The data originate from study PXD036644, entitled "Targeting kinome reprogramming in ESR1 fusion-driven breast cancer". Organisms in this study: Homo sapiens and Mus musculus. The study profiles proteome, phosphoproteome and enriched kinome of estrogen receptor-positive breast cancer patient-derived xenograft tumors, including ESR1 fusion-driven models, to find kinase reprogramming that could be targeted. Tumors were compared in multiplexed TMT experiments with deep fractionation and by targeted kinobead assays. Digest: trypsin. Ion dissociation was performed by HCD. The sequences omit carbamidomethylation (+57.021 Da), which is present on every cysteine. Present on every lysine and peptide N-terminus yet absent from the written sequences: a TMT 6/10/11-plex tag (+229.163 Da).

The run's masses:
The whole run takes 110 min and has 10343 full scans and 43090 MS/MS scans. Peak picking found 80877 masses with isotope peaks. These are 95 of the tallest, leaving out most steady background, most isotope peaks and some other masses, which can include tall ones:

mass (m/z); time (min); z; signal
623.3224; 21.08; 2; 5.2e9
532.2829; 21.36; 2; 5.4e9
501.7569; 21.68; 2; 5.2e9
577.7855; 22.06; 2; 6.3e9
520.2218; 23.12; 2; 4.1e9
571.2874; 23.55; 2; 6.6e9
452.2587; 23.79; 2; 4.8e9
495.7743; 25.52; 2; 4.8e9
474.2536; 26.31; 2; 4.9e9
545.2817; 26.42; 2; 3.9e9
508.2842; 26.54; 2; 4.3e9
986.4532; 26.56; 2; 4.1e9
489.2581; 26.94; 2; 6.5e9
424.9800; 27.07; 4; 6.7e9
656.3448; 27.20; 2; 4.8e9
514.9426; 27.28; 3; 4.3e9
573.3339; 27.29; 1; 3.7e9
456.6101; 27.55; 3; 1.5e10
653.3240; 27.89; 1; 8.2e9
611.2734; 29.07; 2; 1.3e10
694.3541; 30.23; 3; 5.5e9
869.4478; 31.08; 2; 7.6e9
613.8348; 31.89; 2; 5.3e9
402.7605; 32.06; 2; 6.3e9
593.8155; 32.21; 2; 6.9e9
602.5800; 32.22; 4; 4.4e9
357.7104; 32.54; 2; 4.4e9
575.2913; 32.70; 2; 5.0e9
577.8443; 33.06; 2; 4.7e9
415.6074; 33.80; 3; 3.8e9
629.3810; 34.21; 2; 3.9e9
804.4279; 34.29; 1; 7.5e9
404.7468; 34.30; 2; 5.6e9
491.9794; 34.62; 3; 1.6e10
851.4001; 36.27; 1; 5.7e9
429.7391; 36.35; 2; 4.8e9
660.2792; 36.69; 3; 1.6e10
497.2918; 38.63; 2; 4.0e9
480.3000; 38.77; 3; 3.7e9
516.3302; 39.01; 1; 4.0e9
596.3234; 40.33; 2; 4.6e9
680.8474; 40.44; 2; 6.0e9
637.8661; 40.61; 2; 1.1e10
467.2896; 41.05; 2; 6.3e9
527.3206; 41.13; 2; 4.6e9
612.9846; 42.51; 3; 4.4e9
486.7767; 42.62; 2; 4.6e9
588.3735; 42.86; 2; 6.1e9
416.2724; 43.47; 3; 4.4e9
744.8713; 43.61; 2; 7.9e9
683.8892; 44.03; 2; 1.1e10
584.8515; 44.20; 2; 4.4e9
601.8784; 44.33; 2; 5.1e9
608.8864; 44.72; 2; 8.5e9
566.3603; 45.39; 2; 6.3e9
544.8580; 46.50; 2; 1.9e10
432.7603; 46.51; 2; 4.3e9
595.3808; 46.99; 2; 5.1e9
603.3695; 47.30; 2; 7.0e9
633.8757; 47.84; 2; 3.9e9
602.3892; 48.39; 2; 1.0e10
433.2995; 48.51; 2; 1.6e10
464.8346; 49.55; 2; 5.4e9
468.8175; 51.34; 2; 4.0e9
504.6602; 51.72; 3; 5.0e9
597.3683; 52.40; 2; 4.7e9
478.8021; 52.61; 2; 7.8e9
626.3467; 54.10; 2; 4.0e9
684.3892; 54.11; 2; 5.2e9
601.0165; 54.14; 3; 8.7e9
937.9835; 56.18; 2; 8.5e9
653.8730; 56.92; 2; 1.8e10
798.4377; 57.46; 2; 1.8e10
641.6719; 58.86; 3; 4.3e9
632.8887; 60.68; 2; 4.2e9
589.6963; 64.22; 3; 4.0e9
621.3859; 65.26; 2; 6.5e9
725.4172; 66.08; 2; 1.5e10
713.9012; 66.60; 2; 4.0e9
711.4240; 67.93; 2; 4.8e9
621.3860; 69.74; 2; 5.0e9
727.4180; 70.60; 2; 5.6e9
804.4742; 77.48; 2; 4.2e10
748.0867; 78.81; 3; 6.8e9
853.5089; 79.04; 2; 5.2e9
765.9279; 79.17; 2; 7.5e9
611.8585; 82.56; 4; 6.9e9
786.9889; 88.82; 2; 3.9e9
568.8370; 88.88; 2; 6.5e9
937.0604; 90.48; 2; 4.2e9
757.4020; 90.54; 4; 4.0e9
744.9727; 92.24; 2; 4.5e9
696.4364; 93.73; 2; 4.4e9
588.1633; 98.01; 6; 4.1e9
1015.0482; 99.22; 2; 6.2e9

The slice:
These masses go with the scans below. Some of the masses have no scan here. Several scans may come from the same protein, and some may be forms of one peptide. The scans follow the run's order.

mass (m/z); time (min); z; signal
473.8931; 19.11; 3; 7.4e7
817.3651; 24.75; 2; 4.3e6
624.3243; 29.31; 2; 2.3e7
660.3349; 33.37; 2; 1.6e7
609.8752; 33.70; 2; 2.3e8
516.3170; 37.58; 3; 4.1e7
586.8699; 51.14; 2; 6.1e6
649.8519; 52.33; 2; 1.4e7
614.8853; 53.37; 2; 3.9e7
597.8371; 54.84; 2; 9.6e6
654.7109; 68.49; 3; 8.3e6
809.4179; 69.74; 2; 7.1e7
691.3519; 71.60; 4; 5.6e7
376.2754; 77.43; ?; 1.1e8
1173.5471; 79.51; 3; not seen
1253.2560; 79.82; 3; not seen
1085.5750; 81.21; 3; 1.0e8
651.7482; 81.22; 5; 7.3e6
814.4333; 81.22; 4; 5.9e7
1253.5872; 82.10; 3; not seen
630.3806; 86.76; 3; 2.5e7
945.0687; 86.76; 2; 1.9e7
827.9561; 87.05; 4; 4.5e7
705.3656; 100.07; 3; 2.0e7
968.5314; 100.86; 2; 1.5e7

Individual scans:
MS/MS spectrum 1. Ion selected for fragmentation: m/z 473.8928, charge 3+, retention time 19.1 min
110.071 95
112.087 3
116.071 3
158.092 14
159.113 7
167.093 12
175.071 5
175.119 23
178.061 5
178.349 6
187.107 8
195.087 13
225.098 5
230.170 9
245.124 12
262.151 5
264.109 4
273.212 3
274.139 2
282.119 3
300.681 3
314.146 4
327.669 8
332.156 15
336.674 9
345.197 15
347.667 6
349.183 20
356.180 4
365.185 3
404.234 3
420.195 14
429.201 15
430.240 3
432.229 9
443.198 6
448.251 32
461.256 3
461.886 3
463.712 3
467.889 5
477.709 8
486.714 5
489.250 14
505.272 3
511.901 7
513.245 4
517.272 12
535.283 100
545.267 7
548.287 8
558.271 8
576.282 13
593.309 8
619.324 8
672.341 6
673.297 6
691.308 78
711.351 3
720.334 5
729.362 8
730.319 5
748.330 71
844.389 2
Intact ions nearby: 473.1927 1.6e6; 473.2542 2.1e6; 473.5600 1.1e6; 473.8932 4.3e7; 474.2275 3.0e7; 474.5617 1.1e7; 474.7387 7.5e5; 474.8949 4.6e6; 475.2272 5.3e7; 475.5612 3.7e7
Proposed peptides:
1) DSGSDGHSVSSR (prob. 99%)
Source protein: FK506-binding protein 15 (FKBP15, Q5T1M5, Homo sapiens)
Fragment annotation: 110.071 is imm H, 112.087 is imm R-17, 158.092 is y1-17, 159.113 is internal SV-28, 167.093 is internal GH-28, 175.071 is internal SS, 175.119 is y1, 187.107 is internal SV, 195.087 is internal GH, 225.098 is internal HS, 230.170 is intact tag, 245.124 is y2-17, 262.151 is y2, 264.109 is internal GHS-18, 274.139 is internal SVS, 282.119 is internal GHS, 327.669 is y6-18(2+), 332.156 is y3-17, 336.674 is y6(2+), 345.197 is b1, 349.183 is y3, 356.180 is y7-18(2+), 365.185 is y7(2+), 404.234 is a2, 430.240 is y4-18, 432.229 is b2, 443.198 is b7(2+), 448.251 is y4, 461.256 is a3, 467.889 is precursor-18(3+), 477.709 is b8-18(2+), 486.714 is b8(2+), 489.250 is b3, 517.272 is y5-18, 535.283 is y5, 548.287 is a4, 558.271 is b4-18, 576.282 is b4, 672.341 is y6, 673.297 is b5-18, 691.308 is b5, 711.351 is y7-18, 720.334 is a6, 729.362 is y7, 730.319 is b6-18, 748.330 is b6, 844.389 is y8

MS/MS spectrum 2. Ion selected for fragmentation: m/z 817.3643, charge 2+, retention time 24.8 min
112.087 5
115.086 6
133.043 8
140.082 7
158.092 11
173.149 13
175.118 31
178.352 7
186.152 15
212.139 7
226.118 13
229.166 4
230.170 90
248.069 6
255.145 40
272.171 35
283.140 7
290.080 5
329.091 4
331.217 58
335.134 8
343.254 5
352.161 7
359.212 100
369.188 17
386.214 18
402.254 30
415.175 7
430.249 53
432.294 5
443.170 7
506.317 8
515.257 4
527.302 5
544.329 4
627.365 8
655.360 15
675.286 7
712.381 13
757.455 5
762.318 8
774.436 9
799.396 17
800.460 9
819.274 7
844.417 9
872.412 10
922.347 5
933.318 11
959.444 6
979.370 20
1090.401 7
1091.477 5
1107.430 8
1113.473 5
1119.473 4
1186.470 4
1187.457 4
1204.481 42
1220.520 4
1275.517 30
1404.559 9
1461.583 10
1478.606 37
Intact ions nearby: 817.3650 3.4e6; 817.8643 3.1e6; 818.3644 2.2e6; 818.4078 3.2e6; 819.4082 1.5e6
Proposed peptides:
1) EAPQGCSCENPR (prob. 99%)
Source protein: Kelch domain-containing protein 7A (KLHDC7A, Q5VTJ3, Homo sapiens)
Fragment annotation: 112.087 is imm R-17, 133.043 is imm C(cam), 158.092 is y1-17, 175.118 is y1, 226.118 is internal PQ, 230.170 is intact tag, 248.069 is internal CS, 255.145 is y2-17, 272.171 is y2, 283.140 is internal PQG, 290.080 is internal CE, 331.217 is a1, 359.212 is b1, 369.188 is y3-17, 386.214 is y3, 402.254 is a2, 430.249 is b2, 443.170 is internal PQGC, 515.257 is y4, 527.302 is b3, 627.365 is a4, 655.360 is b4, 675.286 is y5, 712.381 is b5, 762.318 is y6, 844.417 is a6, 872.412 is b6, 922.347 is y7, 959.444 is b7, 979.370 is y8, 1090.401 is y9-17, 1091.477 is a8, 1107.430 is y9, 1119.473 is b8, 1186.470 is y10-18, 1187.457 is y10-17, 1204.481 is y10, 1275.517 is y11

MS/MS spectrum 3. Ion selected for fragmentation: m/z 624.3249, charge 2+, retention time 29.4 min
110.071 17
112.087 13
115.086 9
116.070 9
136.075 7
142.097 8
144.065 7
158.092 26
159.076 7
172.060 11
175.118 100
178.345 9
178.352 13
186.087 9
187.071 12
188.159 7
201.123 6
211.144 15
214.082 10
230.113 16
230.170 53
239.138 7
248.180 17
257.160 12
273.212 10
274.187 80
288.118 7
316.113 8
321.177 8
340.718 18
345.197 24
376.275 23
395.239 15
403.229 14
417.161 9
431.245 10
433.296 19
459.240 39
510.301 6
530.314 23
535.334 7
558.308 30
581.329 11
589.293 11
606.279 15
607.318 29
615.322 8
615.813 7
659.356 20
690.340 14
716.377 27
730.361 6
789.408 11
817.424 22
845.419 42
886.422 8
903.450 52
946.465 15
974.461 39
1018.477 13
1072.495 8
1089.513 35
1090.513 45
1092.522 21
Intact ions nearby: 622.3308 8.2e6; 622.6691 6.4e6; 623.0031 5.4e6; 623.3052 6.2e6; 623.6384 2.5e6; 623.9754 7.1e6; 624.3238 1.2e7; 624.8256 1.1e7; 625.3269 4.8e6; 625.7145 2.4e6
Proposed peptides:
1) DNVTGEEVR (prob. 99%)
Source protein: Inactive tyrosine-protein kinase 7 (Ptk7, Q8BKG3, Mus musculus)
Fragment annotation: 112.087 is imm R-17, 158.092 is y1-17, 159.076 is internal TG, 175.118 is y1, 187.071 is internal GE, 201.123 is internal VT, 230.170 is intact tag, 257.160 is y2-17, 274.187 is y2, 288.118 is internal TGE, 316.113 is internal GEE, 345.197 is b1, 403.229 is y3, 417.161 is internal TGEE, 431.245 is a2, 459.240 is b2, 530.314 is a3, 558.308 is b3, 589.293 is y5, 615.322 is precursor-18(2+), 615.813 is precursor-17(2+), 659.356 is b4, 690.340 is y6, 716.377 is b5, 789.408 is y7, 817.424 is a6, 845.419 is b6, 886.422 is y8-17, 903.450 is y8, 946.465 is a7, 974.461 is b7

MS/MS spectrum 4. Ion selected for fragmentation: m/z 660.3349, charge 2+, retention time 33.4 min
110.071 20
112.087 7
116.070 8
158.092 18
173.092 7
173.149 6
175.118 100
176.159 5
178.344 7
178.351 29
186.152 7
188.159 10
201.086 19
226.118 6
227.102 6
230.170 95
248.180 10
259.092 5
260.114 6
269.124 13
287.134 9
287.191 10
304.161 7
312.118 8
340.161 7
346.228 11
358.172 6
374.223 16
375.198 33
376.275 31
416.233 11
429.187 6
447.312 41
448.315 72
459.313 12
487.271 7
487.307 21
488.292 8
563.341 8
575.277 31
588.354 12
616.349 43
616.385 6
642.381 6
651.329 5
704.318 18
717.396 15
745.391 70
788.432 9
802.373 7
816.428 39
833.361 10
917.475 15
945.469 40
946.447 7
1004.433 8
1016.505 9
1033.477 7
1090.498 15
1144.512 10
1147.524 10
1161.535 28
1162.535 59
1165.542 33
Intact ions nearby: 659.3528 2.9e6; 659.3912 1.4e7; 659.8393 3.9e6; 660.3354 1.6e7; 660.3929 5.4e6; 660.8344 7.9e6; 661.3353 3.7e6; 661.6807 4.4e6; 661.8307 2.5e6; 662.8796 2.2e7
Proposed peptides:
1) GSLEEAEAER (prob. 99%)
Source protein: Anillin (ANLN, Q9NQW6, Homo sapiens)
Fragment annotation: 112.087 is imm R-17, 158.092 is y1-17, 173.092 is internal EA-28, 175.118 is y1, 201.086 is internal EA, 230.170 is intact tag, 259.092 is internal EE, 287.134 is y2-17, 287.191 is b1, 304.161 is y2, 346.228 is a2, 358.172 is y3-17, 374.223 is b2, 375.198 is y3, 459.313 is a3, 487.307 is b3, 575.277 is y5, 588.354 is a4, 616.349 is b4, 651.329 is precursor-18(2+), 704.318 is y6, 717.396 is a5, 745.391 is b5, 788.432 is a6, 816.428 is b6, 833.361 is y7, 917.475 is a7, 945.469 is b7, 946.447 is y8, 1016.505 is b8, 1033.477 is y9

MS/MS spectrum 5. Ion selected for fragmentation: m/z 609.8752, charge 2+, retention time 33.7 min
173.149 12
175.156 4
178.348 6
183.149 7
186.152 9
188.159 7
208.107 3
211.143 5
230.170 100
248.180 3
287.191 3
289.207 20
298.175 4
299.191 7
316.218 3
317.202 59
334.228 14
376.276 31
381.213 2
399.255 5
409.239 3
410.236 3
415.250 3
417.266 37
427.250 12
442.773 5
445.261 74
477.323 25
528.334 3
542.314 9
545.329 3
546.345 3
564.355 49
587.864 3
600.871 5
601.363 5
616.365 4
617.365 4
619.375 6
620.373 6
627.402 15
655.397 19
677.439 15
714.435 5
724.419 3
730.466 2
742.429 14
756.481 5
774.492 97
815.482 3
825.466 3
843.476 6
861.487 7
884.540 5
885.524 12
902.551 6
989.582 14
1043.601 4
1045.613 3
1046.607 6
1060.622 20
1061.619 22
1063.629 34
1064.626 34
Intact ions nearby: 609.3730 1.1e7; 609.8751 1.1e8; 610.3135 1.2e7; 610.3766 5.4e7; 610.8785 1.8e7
Proposed peptides:
1) SQPLSTK (prob. 90%)
2) SQPISTK (prob. 5%)
Source protein: Inactive tyrosine-protein kinase 7 (Ptk7, Q8BKG3, Mus musculus) (or a close relative)
Fragment annotation under the best match: 183.149 is internal PL-28, 211.143 is internal PL, 230.170 is intact tag, 289.207 is a1, 298.175 is internal PLS, 317.202 is b1, 376.276 is y1, 417.266 is a2, 427.250 is b2-18, 442.773 is y6-18(2+), 445.261 is b2, 477.323 is y2, 542.314 is b3, 546.345 is y3-18, 564.355 is y3, 600.871 is precursor-18(2+), 601.363 is precursor-17(2+), 627.402 is a4, 655.397 is b4, 677.439 is y4, 714.435 is a5, 724.419 is b5-18, 742.429 is b5, 756.481 is y5-18, 774.492 is y5, 815.482 is a6, 825.466 is b6-18, 843.476 is b6, 884.540 is y6-18, 885.524 is y6-17, 902.551 is y6

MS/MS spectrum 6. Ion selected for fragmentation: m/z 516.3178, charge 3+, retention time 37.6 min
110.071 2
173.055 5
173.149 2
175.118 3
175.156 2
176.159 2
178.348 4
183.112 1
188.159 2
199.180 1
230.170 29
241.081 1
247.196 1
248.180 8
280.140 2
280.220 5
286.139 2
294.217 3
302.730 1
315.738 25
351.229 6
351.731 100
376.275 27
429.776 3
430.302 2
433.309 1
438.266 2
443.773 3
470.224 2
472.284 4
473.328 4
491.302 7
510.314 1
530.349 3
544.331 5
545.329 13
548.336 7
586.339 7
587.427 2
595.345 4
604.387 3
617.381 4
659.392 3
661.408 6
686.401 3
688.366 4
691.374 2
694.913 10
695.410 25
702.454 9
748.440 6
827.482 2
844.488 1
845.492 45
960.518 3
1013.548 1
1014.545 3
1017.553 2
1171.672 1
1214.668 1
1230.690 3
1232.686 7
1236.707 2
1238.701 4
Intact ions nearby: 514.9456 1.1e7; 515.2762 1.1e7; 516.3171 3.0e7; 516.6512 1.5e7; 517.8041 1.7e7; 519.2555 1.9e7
Proposed peptides:
1) KDPSGLDK (prob. 99%)
Source protein: Anillin (ANLN, Q9NQW6, Homo sapiens)
Fragment annotation: 230.170 is intact tag, 286.139 is internal GLD, 294.217 is b1(2+), 351.731 is b2(2+), 376.275 is y1, 443.773 is b4(2+), 470.224 is internal PSGLD, 472.284 is b5(2+), 491.302 is y2, 510.314 is precursor-18(3+), 586.339 is b7(2+), 587.427 is b1, 604.387 is y3, 661.408 is y4, 702.454 is b2, 748.440 is y5, 827.482 is y6-18, 845.492 is y6, 960.518 is y7, 1171.672 is b7

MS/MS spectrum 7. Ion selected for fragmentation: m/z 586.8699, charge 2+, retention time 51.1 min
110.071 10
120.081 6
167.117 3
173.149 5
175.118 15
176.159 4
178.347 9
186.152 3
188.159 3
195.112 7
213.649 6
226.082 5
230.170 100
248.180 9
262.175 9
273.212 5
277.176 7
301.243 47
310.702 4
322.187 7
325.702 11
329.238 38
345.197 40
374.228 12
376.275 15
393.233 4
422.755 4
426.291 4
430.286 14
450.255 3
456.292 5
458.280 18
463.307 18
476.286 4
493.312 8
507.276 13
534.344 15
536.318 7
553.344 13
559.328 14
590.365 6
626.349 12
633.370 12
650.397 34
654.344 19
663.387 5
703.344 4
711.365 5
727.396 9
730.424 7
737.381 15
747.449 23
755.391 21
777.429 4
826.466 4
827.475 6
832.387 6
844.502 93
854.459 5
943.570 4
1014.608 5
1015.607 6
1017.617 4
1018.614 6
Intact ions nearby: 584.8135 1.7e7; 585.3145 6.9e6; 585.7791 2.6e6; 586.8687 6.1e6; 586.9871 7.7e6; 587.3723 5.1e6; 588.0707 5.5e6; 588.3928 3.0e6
Proposed peptides: no reliable match

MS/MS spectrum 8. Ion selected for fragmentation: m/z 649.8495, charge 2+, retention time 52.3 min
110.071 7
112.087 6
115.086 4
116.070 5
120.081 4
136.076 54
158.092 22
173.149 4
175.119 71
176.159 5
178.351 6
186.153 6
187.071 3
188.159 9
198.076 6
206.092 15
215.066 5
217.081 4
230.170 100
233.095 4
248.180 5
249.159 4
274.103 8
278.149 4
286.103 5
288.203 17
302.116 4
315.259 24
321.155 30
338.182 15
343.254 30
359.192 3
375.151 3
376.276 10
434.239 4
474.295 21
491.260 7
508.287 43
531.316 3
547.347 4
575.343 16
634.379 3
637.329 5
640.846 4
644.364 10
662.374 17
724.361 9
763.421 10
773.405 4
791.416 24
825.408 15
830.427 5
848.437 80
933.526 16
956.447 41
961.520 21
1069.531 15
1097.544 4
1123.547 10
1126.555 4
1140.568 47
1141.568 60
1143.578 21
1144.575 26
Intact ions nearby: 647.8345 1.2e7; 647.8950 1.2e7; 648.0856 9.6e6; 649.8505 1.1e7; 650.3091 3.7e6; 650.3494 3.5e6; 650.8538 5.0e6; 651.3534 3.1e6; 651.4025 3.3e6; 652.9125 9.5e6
Proposed peptides:
1) IMTSEGLYR (prob. 99%)
Source protein: Proto-oncogene vav (Vav1, P27870, Mus musculus)
Fragment annotation: 112.087 is imm R-17, 136.076 is imm Y, 158.092 is y1-17, 175.119 is y1, 187.071 is internal EG, 217.081 is internal SE, 230.170 is intact tag, 233.095 is internal MT, 274.103 is internal SEG, 315.259 is a1, 321.155 is y2-17, 338.182 is y2, 343.254 is b1, 375.151 is internal TSEG, 434.239 is y3-17, 474.295 is b2, 491.260 is y4-17, 508.287 is y4, 547.347 is a3, 575.343 is b3, 634.379 is a4, 637.329 is y5, 640.846 is precursor-18(2+), 644.364 is b4-18, 662.374 is b4, 724.361 is y6, 763.421 is a5, 773.405 is b5-18, 791.416 is b5, 825.408 is y7, 830.427 is b6-18, 848.437 is b6, 933.526 is a7, 956.447 is y8, 961.520 is b7

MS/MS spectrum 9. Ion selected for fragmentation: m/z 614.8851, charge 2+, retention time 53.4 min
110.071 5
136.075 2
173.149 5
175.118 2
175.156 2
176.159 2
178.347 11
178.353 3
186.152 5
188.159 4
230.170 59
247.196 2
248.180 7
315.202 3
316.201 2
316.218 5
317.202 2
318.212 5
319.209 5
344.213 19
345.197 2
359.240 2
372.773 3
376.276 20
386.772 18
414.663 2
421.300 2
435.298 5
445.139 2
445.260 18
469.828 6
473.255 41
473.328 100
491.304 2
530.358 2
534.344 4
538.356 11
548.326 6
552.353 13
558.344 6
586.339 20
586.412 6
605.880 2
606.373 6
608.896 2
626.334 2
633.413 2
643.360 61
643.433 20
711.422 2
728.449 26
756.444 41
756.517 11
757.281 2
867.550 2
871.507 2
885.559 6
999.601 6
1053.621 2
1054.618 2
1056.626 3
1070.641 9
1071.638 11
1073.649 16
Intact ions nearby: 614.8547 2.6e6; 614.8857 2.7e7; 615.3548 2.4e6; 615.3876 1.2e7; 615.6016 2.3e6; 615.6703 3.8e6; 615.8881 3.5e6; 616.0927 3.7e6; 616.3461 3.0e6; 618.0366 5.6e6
Proposed peptides:
1) NELGLPK (prob. 80%)
2) NEIGLPK (prob. 15%)
Source protein: Proto-oncogene vav (Vav1, P27870, Mus musculus) (or a close relative)
Fragment annotation under the best match: 230.170 is intact tag, 316.218 is a1, 344.213 is b1, 376.276 is y1, 445.260 is a2, 473.255 is b2, 473.328 is y2, 558.344 is a3, 586.339 is b3, 586.412 is y3, 605.880 is precursor-18(2+), 606.373 is precursor-17(2+), 626.334 is b4-17, 643.360 is b4, 643.433 is y4, 728.449 is a5, 756.444 is b5, 756.517 is y5, 867.550 is y6-18, 885.559 is y6

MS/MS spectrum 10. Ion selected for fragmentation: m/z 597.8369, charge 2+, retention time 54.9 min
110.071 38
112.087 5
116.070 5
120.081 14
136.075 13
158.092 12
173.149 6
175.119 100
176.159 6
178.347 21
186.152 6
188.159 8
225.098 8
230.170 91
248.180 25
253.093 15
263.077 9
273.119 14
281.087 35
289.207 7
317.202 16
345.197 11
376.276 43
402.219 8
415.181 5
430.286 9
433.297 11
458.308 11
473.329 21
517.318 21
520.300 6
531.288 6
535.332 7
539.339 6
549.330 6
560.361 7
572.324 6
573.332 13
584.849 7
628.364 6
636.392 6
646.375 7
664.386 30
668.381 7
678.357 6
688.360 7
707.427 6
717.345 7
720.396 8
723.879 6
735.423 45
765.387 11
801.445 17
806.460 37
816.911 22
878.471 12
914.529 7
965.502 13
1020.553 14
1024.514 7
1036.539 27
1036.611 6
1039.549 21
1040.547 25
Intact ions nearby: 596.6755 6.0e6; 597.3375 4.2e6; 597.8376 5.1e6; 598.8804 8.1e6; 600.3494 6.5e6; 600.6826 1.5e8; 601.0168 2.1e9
Proposed peptides:
1) SLSFAAVDR (prob. 99%)
Source protein: Inactive tyrosine-protein kinase 7 (Ptk7, Q8BKG3, Mus musculus)
Fragment annotation: 112.087 is imm R-17, 120.081 is imm F, 158.092 is y1-17, 175.119 is y1, 230.170 is intact tag, 273.119 is y2-17, 289.207 is a1, 317.202 is b1, 430.286 is b2, 517.318 is b3, 531.288 is y5, 636.392 is a4, 646.375 is b4-18, 664.386 is b4, 678.357 is y6, 707.427 is a5, 735.423 is b5, 765.387 is y7, 806.460 is b6, 878.471 is y8, 1020.553 is b8

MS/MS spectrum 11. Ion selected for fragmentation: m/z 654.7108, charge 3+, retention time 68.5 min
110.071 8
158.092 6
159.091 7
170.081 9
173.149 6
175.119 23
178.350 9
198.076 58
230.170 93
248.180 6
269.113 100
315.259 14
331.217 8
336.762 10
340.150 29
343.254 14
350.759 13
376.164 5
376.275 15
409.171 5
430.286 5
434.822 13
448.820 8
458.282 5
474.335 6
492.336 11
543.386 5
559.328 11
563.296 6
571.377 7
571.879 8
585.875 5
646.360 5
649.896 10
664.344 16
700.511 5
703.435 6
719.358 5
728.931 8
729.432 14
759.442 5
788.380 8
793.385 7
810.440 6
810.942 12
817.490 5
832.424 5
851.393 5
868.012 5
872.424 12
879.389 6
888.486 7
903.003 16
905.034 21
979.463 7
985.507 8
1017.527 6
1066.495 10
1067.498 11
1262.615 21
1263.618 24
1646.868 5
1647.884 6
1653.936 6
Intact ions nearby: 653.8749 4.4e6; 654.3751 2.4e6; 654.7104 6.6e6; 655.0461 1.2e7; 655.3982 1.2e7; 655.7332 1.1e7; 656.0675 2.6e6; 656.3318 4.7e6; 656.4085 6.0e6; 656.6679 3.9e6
Proposed peptides:
1) IKPVSWETGISMR (prob. 99%)
Source protein: Neuropilin-1 (Nrp1, P97333, Mus musculus)
Fragment annotation: 158.092 is y1-17, 159.091 is imm W, 175.119 is y1, 230.170 is intact tag, 315.259 is a1, 343.254 is b1, 350.759 is b2(2+), 376.164 is y3-17, 448.820 is b4(2+), 492.336 is b5(2+), 563.296 is y5, 649.896 is b7(2+), 664.344 is y6, 700.511 is b2, 728.931 is b9(2+), 793.385 is y7, 810.440 is y12(2+), 810.942 is y12(2+) iso1, 979.463 is y8, 1066.495 is y9, 1067.498 is y9 iso1, 1262.615 is y11, 1263.618 is y11 iso1
Looks chimeric with: TVESLEETLKK (3+), giving 376.275 is y1, 430.286 is b2, 559.328 is b3, 646.360 is b4, 759.442 is b5, 888.486 is b6, 1017.527 is b7

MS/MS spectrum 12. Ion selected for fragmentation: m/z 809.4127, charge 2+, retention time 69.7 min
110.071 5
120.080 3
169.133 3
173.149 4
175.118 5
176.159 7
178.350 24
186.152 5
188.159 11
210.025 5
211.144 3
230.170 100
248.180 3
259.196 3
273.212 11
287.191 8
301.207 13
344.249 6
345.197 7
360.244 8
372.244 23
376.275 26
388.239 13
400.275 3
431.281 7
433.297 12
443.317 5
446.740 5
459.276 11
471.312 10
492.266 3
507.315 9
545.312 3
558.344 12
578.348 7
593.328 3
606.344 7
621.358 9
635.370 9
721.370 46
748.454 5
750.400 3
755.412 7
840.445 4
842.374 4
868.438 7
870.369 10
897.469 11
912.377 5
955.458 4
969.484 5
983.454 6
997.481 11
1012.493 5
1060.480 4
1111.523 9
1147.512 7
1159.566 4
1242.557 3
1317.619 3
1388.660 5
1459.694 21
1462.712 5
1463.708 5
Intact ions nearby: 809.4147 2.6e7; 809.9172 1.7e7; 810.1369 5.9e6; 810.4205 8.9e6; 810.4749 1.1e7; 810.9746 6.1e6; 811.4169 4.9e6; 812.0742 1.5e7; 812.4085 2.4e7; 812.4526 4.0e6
Proposed peptides:
1) GTAFDFENMK (prob. 90%)
Source protein: Rab GDP dissociation inhibitor alpha (GDI1, P31150, Homo sapiens)
Fragment annotation: 120.080 is imm F, 230.170 is intact tag, 259.196 is a1, 287.191 is b1, 360.244 is a2, 376.275 is y1, 388.239 is b2, 431.281 is a3, 459.276 is b3, 507.315 is y2, 578.348 is a4, 606.344 is b4, 621.358 is y3, 721.370 is b5, 750.400 is y4, 840.445 is a6, 868.438 is b6, 897.469 is y5, 969.484 is a7, 997.481 is b7, 1012.493 is y6, 1111.523 is b8, 1159.566 is y7, 1242.557 is b9

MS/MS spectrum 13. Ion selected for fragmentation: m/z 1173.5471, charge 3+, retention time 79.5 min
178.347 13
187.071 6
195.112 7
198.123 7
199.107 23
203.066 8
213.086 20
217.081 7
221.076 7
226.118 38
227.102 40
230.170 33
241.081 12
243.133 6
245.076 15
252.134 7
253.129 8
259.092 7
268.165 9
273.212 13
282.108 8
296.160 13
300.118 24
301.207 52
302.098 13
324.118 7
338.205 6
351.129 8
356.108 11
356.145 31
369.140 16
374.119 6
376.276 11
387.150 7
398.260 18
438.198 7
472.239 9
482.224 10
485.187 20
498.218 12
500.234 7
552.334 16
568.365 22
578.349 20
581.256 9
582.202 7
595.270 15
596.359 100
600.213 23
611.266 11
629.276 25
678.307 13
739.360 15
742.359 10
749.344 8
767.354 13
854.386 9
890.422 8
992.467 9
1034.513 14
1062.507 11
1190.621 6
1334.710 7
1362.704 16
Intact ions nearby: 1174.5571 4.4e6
Proposed peptides:
1) APPTPPPSTDTAPQPDSSLEILPEEEDEGADS (prob. 60%)
2) anything else (prob. 40%)
Source protein: TBC1 domain family member 17 (TBC1D17, Q9HA65, Homo sapiens), if the peptide is right
Fragment annotation: 203.066 is y2-18, 221.076 is y2, 230.170 is intact tag, 273.212 is a1, 282.108 is internal PDS-18, 296.160 is internal PPT, 300.118 is internal PDS, 301.207 is b1, 302.098 is internal DEG, 356.108 is internal EED-18, 356.145 is internal PEE, 374.119 is internal EED, 387.150 is internal PDSS, 398.260 is b2, 438.198 is internal PQPD, 485.187 is internal PEEE, 498.218 is internal PPSTD, 500.234 is internal PDSSL, 568.365 is a4, 578.349 is b4-18, 595.270 is internal PPPSTD, 596.359 is b4, 600.213 is internal PEEED, 629.276 is internal PDSSLE, 1190.621 is b10, 1334.710 is a12, 1362.704 is b12

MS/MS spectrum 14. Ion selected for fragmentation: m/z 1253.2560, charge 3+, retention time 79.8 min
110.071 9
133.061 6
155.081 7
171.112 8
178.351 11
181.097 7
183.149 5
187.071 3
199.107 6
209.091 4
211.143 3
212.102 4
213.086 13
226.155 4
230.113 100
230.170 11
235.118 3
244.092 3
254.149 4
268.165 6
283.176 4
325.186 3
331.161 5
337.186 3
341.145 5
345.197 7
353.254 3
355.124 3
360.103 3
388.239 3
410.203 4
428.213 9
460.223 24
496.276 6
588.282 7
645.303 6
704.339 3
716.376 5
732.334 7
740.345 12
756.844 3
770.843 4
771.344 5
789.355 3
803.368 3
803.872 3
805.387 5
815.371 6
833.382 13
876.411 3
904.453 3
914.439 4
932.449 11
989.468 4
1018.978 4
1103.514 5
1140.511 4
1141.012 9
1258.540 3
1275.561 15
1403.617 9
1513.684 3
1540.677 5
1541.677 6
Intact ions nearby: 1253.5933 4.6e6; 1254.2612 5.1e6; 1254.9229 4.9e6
Proposed peptides:
1) DDQGSTVGNGDQHPLGLDEDLLGPGVAEGEGAPTPN (prob. 90%)
Source protein: Phosphatidylserine synthase 2 (PTDSS2, Q9BVG9, Homo sapiens)
Fragment annotation: 110.071 is imm H, 133.061 is y1, 155.081 is internal GP, 171.112 is internal LG, 181.097 is internal PT-18, 183.149 is internal PL-28, 187.071 is internal EG, 199.107 is internal PT, 211.143 is internal PL, 212.102 is y2-18, 213.086 is y2-17, 230.113 is y2, 230.170 is intact tag, 235.118 is internal HP, 244.092 is internal DQ, 254.149 is internal PGV, 268.165 is internal PLG, 325.186 is internal LGPG, 331.161 is y3, 345.197 is b1, 360.103 is internal DED, 410.203 is y4-18, 428.213 is y4, 460.223 is b2, 496.276 is internal PLGLD, 588.282 is b3, 645.303 is b4, 704.339 is a5, 732.334 is b5, 770.843 is b13(2+), 771.344 is b13(2+) iso1, 805.387 is a6, 815.371 is b6-18, 833.382 is b6, 904.453 is a7, 914.439 is b7-18, 932.449 is b7, 989.468 is b8, 1103.514 is b9, 1140.511 is b20(2+), 1141.012 is b20(2+) iso1, 1258.540 is b11-17, 1275.561 is b11, 1403.617 is b12, 1540.677 is b13, 1541.677 is b13 iso1

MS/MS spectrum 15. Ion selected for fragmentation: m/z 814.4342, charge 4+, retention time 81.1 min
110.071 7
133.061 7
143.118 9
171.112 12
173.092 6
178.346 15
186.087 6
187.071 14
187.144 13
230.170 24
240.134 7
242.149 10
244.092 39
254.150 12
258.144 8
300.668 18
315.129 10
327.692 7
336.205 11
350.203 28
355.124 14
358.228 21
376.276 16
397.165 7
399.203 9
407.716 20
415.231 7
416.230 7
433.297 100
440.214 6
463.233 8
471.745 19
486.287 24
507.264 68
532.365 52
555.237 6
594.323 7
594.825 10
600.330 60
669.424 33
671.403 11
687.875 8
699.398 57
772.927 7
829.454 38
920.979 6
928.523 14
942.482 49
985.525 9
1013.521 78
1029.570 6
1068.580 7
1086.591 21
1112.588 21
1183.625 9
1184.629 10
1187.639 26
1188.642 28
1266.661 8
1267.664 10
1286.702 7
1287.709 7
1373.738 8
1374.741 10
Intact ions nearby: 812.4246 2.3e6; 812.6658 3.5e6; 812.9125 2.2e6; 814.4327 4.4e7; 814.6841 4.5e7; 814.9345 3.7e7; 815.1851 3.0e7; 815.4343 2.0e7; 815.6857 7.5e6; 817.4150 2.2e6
Proposed peptides:
1) QQNVDQAVATLQGEGLSVTGTVCHVGK (prob. 99%)
Source protein: Dehydrogenase/reductase SDR family member 4-like 2 (DHRS4L2, Q6PKH6, Homo sapiens) (or a close relative)
Fragment annotation: 110.071 is imm H, 143.118 is internal AV-28, 171.112 is internal AV, 173.092 is internal AT, 186.087 is internal QG, 187.071 is internal GE, 230.170 is intact tag, 240.134 is internal GLS-18, 242.149 is internal LQ, 244.092 is internal DQ, 258.144 is internal GLS, 315.129 is internal DQA, 358.228 is b1, 376.276 is y1, 397.165 is internal VCH, 415.231 is y5(2+), 433.297 is y2, 486.287 is b2, 532.365 is y3, 594.323 is y9(2+), 594.825 is y9(2+) iso1, 600.330 is b3, 669.424 is y4, 671.403 is a4, 699.398 is b4, 829.454 is y5, 920.979 is y16-17(2+), 928.523 is y6, 942.482 is b6, 985.525 is a7, 1013.521 is b7, 1029.570 is y7, 1068.580 is y8-18, 1086.591 is y8, 1112.588 is b8, 1183.625 is b9, 1184.629 is b9 iso1, 1187.639 is y9, 1188.642 is y9 iso1, 1266.661 is b10-18, 1267.664 is b10-18 iso1, 1286.702 is y10, 1287.709 is y10 iso1, 1373.738 is y11, 1374.741 is y11 iso1

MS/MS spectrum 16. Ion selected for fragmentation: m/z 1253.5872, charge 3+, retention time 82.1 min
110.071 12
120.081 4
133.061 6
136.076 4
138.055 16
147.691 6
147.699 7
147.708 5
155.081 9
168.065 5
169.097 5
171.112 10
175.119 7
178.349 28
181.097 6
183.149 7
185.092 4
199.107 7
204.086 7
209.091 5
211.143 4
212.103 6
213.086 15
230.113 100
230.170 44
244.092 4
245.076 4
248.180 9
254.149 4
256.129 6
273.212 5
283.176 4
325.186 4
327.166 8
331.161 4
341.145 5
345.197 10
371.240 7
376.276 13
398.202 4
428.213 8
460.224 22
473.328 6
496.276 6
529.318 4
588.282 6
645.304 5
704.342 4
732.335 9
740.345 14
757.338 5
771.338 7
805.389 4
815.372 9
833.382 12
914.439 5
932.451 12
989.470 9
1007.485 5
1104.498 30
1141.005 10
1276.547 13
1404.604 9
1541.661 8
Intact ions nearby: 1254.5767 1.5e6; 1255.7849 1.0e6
Compared with scan 14, the neutral mass is about 0.99 Da heavier. Recurring here: that scan's b5, b6, b7, b8, y1, y2, y3 and y4. Shifted by that mass, divided by the ion's charge: that scan's b9 to 1104.498, b11 to 1276.547, b12 to 1404.604, b13 to 1541.661, b13(2+) to 771.338.
Proposed peptides:
1) DDQGSTVGN(deam)GDQHPLGLDEDLLGPGVAEGEGAPTPN (prob. 90%)
Source protein: Phosphatidylserine synthase 2 (PTDSS2, Q9BVG9, Homo sapiens)
Fragment annotation: 110.071 is imm H, 133.061 is y1, 155.081 is internal GP, 169.097 is internal AP, 171.112 is internal LG, 181.097 is internal PT-18, 183.149 is internal PL-28, 199.107 is internal PT, 211.143 is internal PL, 212.103 is y2-18, 213.086 is y2-17, 230.113 is y2, 230.170 is intact tag, 244.092 is internal DQ, 245.076 is internal DE, 254.149 is internal PGV, 325.186 is internal LGPG, 327.166 is internal GAPT, 331.161 is y3, 345.197 is b1, 428.213 is y4, 460.224 is b2, 496.276 is internal PLGLD, 588.282 is b3, 645.304 is b4, 704.342 is a5, 732.335 is b5, 771.338 is b13(2+), 805.389 is a6, 815.372 is b6-18, 833.382 is b6, 914.439 is b7-18, 932.451 is b7, 989.470 is b8, 1104.498 is b9, 1141.005 is b20(2+), 1276.547 is b11, 1404.604 is b12, 1541.661 is b13

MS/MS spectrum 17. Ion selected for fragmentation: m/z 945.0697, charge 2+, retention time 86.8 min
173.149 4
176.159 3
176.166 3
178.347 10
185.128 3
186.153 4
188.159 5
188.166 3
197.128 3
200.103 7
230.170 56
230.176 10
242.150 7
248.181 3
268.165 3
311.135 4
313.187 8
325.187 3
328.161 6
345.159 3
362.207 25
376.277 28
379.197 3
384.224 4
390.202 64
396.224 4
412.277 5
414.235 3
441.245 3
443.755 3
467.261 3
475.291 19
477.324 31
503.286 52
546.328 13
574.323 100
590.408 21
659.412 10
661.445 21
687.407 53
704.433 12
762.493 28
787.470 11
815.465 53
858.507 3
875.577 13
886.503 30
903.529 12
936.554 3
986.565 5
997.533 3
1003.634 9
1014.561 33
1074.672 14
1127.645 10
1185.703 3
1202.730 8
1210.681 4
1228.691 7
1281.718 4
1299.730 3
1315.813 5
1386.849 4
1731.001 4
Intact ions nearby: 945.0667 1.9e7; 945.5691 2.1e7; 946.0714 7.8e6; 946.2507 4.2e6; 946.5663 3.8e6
Proposed peptides:
1) CLALQAQITALTK (prob. 99%)
Source protein: FK506-binding protein 15 (FKBP15, Q5T1M5, Homo sapiens)
Fragment annotation: 185.128 is internal LA, 200.103 is internal QA, 230.170 is intact tag, 242.150 is internal LQ, 313.187 is internal ALQ, 328.161 is internal QAQ, 362.207 is a1, 376.277 is y1, 384.224 is internal ALQA, 390.202 is b1, 414.235 is internal AQIT, 441.245 is internal LQAQ, 475.291 is a2, 477.324 is y2, 503.286 is b2, 546.328 is a3, 574.323 is b3, 590.408 is y3, 659.412 is a4, 661.445 is y4, 687.407 is b4, 762.493 is y5, 787.470 is a5, 815.465 is b5, 858.507 is a6, 875.577 is y6, 886.503 is b6, 936.554 is precursor-17(2+), 986.565 is a7, 997.533 is b7-17, 1003.634 is y7, 1014.561 is b7, 1074.672 is y8, 1127.645 is b8, 1185.703 is y9-17, 1202.730 is y9, 1210.681 is b9-18, 1228.691 is b9, 1281.718 is b10-18, 1299.730 is b10, 1315.813 is y10, 1386.849 is y11

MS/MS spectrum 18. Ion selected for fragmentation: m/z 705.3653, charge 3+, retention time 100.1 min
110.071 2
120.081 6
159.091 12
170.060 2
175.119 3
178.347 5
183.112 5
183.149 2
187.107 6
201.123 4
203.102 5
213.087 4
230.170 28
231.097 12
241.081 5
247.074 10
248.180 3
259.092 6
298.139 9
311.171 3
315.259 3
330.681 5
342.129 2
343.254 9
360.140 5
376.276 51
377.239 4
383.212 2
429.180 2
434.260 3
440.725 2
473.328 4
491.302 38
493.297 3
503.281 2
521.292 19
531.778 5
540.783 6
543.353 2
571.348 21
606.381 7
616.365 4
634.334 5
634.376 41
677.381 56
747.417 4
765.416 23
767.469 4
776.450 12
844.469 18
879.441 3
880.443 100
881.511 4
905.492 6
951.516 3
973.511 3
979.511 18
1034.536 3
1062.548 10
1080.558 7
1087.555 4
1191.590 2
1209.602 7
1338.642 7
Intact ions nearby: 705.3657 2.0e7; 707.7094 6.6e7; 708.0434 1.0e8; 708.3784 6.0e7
Proposed peptides:
1) FGSLMDVTEEVWDK (prob. 50%)
2) FGSIMDVTEEVWDK (prob. 50%)
Source protein: Dehydrogenase/reductase SDR family member 4-like 2 (DHRS4L2, Q6PKH6, Homo sapiens) (or a close relative)
Fragment annotation under the best match: 120.081 is imm F, 159.091 is imm W, 183.112 is internal SL-18, 201.123 is internal SL, 203.102 is internal TE-28, 213.087 is internal TE-18, 230.170 is intact tag, 231.097 is internal TE, 241.081 is internal EE-18, 247.074 is internal MD, 259.092 is internal EE, 330.681 is y3-17(2+), 342.129 is internal TEE-18, 360.140 is internal TEE, 376.276 is y1, 377.239 is b1, 434.260 is b2, 491.302 is y2, 493.297 is a3, 503.281 is b3-18, 521.292 is b3, 606.381 is a4, 616.365 is b4-18, 634.376 is b4, 677.381 is y3, 765.416 is b5, 776.450 is y4, 880.443 is b6, 905.492 is y5, 951.516 is a7, 979.511 is b7, 1034.536 is y6, 1062.548 is b8-18, 1080.558 is b8, 1191.590 is b9-18, 1209.602 is b9, 1338.642 is b10

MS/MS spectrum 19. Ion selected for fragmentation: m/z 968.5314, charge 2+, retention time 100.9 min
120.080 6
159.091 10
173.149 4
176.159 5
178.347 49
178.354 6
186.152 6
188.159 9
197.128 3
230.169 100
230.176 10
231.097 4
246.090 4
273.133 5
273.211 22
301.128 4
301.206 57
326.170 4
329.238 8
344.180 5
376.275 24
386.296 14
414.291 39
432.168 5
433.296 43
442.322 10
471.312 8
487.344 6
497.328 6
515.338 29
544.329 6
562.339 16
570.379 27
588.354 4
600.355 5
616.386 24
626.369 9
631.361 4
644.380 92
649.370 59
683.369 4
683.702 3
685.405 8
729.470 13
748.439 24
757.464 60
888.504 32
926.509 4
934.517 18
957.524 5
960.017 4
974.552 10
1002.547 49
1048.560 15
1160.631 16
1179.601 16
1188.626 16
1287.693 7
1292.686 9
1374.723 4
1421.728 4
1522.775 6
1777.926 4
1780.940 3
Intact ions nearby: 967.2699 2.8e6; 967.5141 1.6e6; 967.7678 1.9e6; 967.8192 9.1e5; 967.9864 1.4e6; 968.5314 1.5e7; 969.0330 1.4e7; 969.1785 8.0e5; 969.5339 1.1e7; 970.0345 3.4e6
Proposed peptides:
1) ALTELMNWVSEGK (prob. 99%)
Source protein: Prostaglandin reductase 1 (Ptgr1, Q91YR9, Mus musculus)
Fragment annotation: 159.091 is imm W, 230.169 is intact tag, 231.097 is internal TE, 246.090 is internal MN, 273.133 is internal NW-28, 273.211 is a1, 301.128 is internal NW, 301.206 is b1, 326.170 is internal LTE-18, 344.180 is internal LTE, 376.275 is y1, 386.296 is a2, 414.291 is b2, 432.168 is internal MNW, 433.296 is y2, 487.344 is a3, 497.328 is b3-18, 515.338 is b3, 544.329 is y3-18, 562.339 is y3, 616.386 is a4, 626.369 is b4-18, 631.361 is y4-18, 644.380 is b4, 649.370 is y4, 729.470 is a5, 748.439 is y5, 757.464 is b5, 888.504 is b6, 934.517 is y6, 960.017 is precursor-17(2+), 974.552 is a7, 1002.547 is b7, 1048.560 is y7, 1160.631 is a8, 1179.601 is y8, 1188.626 is b8, 1287.693 is b9, 1292.686 is y9, 1374.723 is b10, 1421.728 is y10, 1522.775 is y11

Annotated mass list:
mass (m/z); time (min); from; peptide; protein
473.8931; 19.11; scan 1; DSGSDGHSVSSR; FKBP15
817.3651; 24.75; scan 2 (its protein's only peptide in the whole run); EAPQGCSCENPR; KLHDC7A (rests on one peptide)
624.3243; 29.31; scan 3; DNVTGEEVR; Ptk7
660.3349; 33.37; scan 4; GSLEEAEAER; ANLN
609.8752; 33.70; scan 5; SQPLSTK; Ptk7 (or a close relative)
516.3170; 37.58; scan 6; KDPSGLDK; ANLN
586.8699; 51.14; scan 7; unknown; -
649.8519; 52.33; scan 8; IMTSEGLYR; Vav1
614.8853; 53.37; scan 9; NELGLPK (I or L uncertain); Vav1 (or a close relative)
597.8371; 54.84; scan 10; SLSFAAVDR; Ptk7
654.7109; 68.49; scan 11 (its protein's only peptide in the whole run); IKPVSWETGISMR; Nrp1 (rests on one peptide)
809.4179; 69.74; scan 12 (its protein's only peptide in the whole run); GTAFDFENMK; GDI1 (rests on one peptide)
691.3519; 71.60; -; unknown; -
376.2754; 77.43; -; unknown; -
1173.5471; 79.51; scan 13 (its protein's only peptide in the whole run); APPTPPPSTDTAPQPDSSLEILPEEEDEGADS (uncertain); TBC1D17, if the peptide is right (rests on one peptide)
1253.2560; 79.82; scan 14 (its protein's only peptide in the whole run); DDQGSTVGNGDQHPLGLDEDLLGPGVAEGEGAPTPN; PTDSS2 (rests on one peptide)
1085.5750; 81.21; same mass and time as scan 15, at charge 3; QQNVDQAVATLQGEGLSVTGTVCHVGK; DHRS4L2 (or a close relative)
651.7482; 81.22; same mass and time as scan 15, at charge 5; QQNVDQAVATLQGEGLSVTGTVCHVGK; DHRS4L2 (or a close relative)
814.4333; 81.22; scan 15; QQNVDQAVATLQGEGLSVTGTVCHVGK; DHRS4L2 (or a close relative)
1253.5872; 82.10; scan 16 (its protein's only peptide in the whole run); DDQGSTVGN(deam)GDQHPLGLDEDLLGPGVAEGEGAPTPN; PTDSS2 (rests on one peptide)
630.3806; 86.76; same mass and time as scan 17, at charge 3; CLALQAQITALTK; FKBP15
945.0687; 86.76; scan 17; CLALQAQITALTK; FKBP15
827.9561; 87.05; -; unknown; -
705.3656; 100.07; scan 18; FGSLMDVTEEVWDK (I or L uncertain); DHRS4L2 (or a close relative)
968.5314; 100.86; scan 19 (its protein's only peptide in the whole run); ALTELMNWVSEGK; Ptgr1 (rests on one peptide)

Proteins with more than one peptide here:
- Scans 1 and 17: 2 peptides of FK506-binding protein 15 (FKBP15, Q5T1M5, Homo sapiens). These scans cover residues 294-305 and 845-857 of its 1219 residues.
- Scans 3, 5 and 10: 3 peptides of Inactive tyrosine-protein kinase 7 (Ptk7, Q8BKG3, Mus musculus). These scans cover residues 76-84, 97-105 and 891-897 of its 1062 residues. 1 of the peptides could also come from a close relative.
- Scans 4 and 6: 2 peptides of Anillin (ANLN, Q9NQW6, Homo sapiens). These scans cover residues 752-761 and 888-895 of its 1124 residues.
- Scans 8 and 9: 2 peptides of Proto-oncogene vav (Vav1, P27870, Mus musculus). These scans cover residues 590-596 and 720-728 of its 845 residues. 1 of the peptides could also come from a close relative.
- Scans 15 and 18: 2 peptides of Dehydrogenase/reductase SDR family member 4-like 2 (DHRS4L2, Q6PKH6, Homo sapiens). These scans cover residues 66-92 and 123-136 of its 232 residues. Each could also come from a close relative.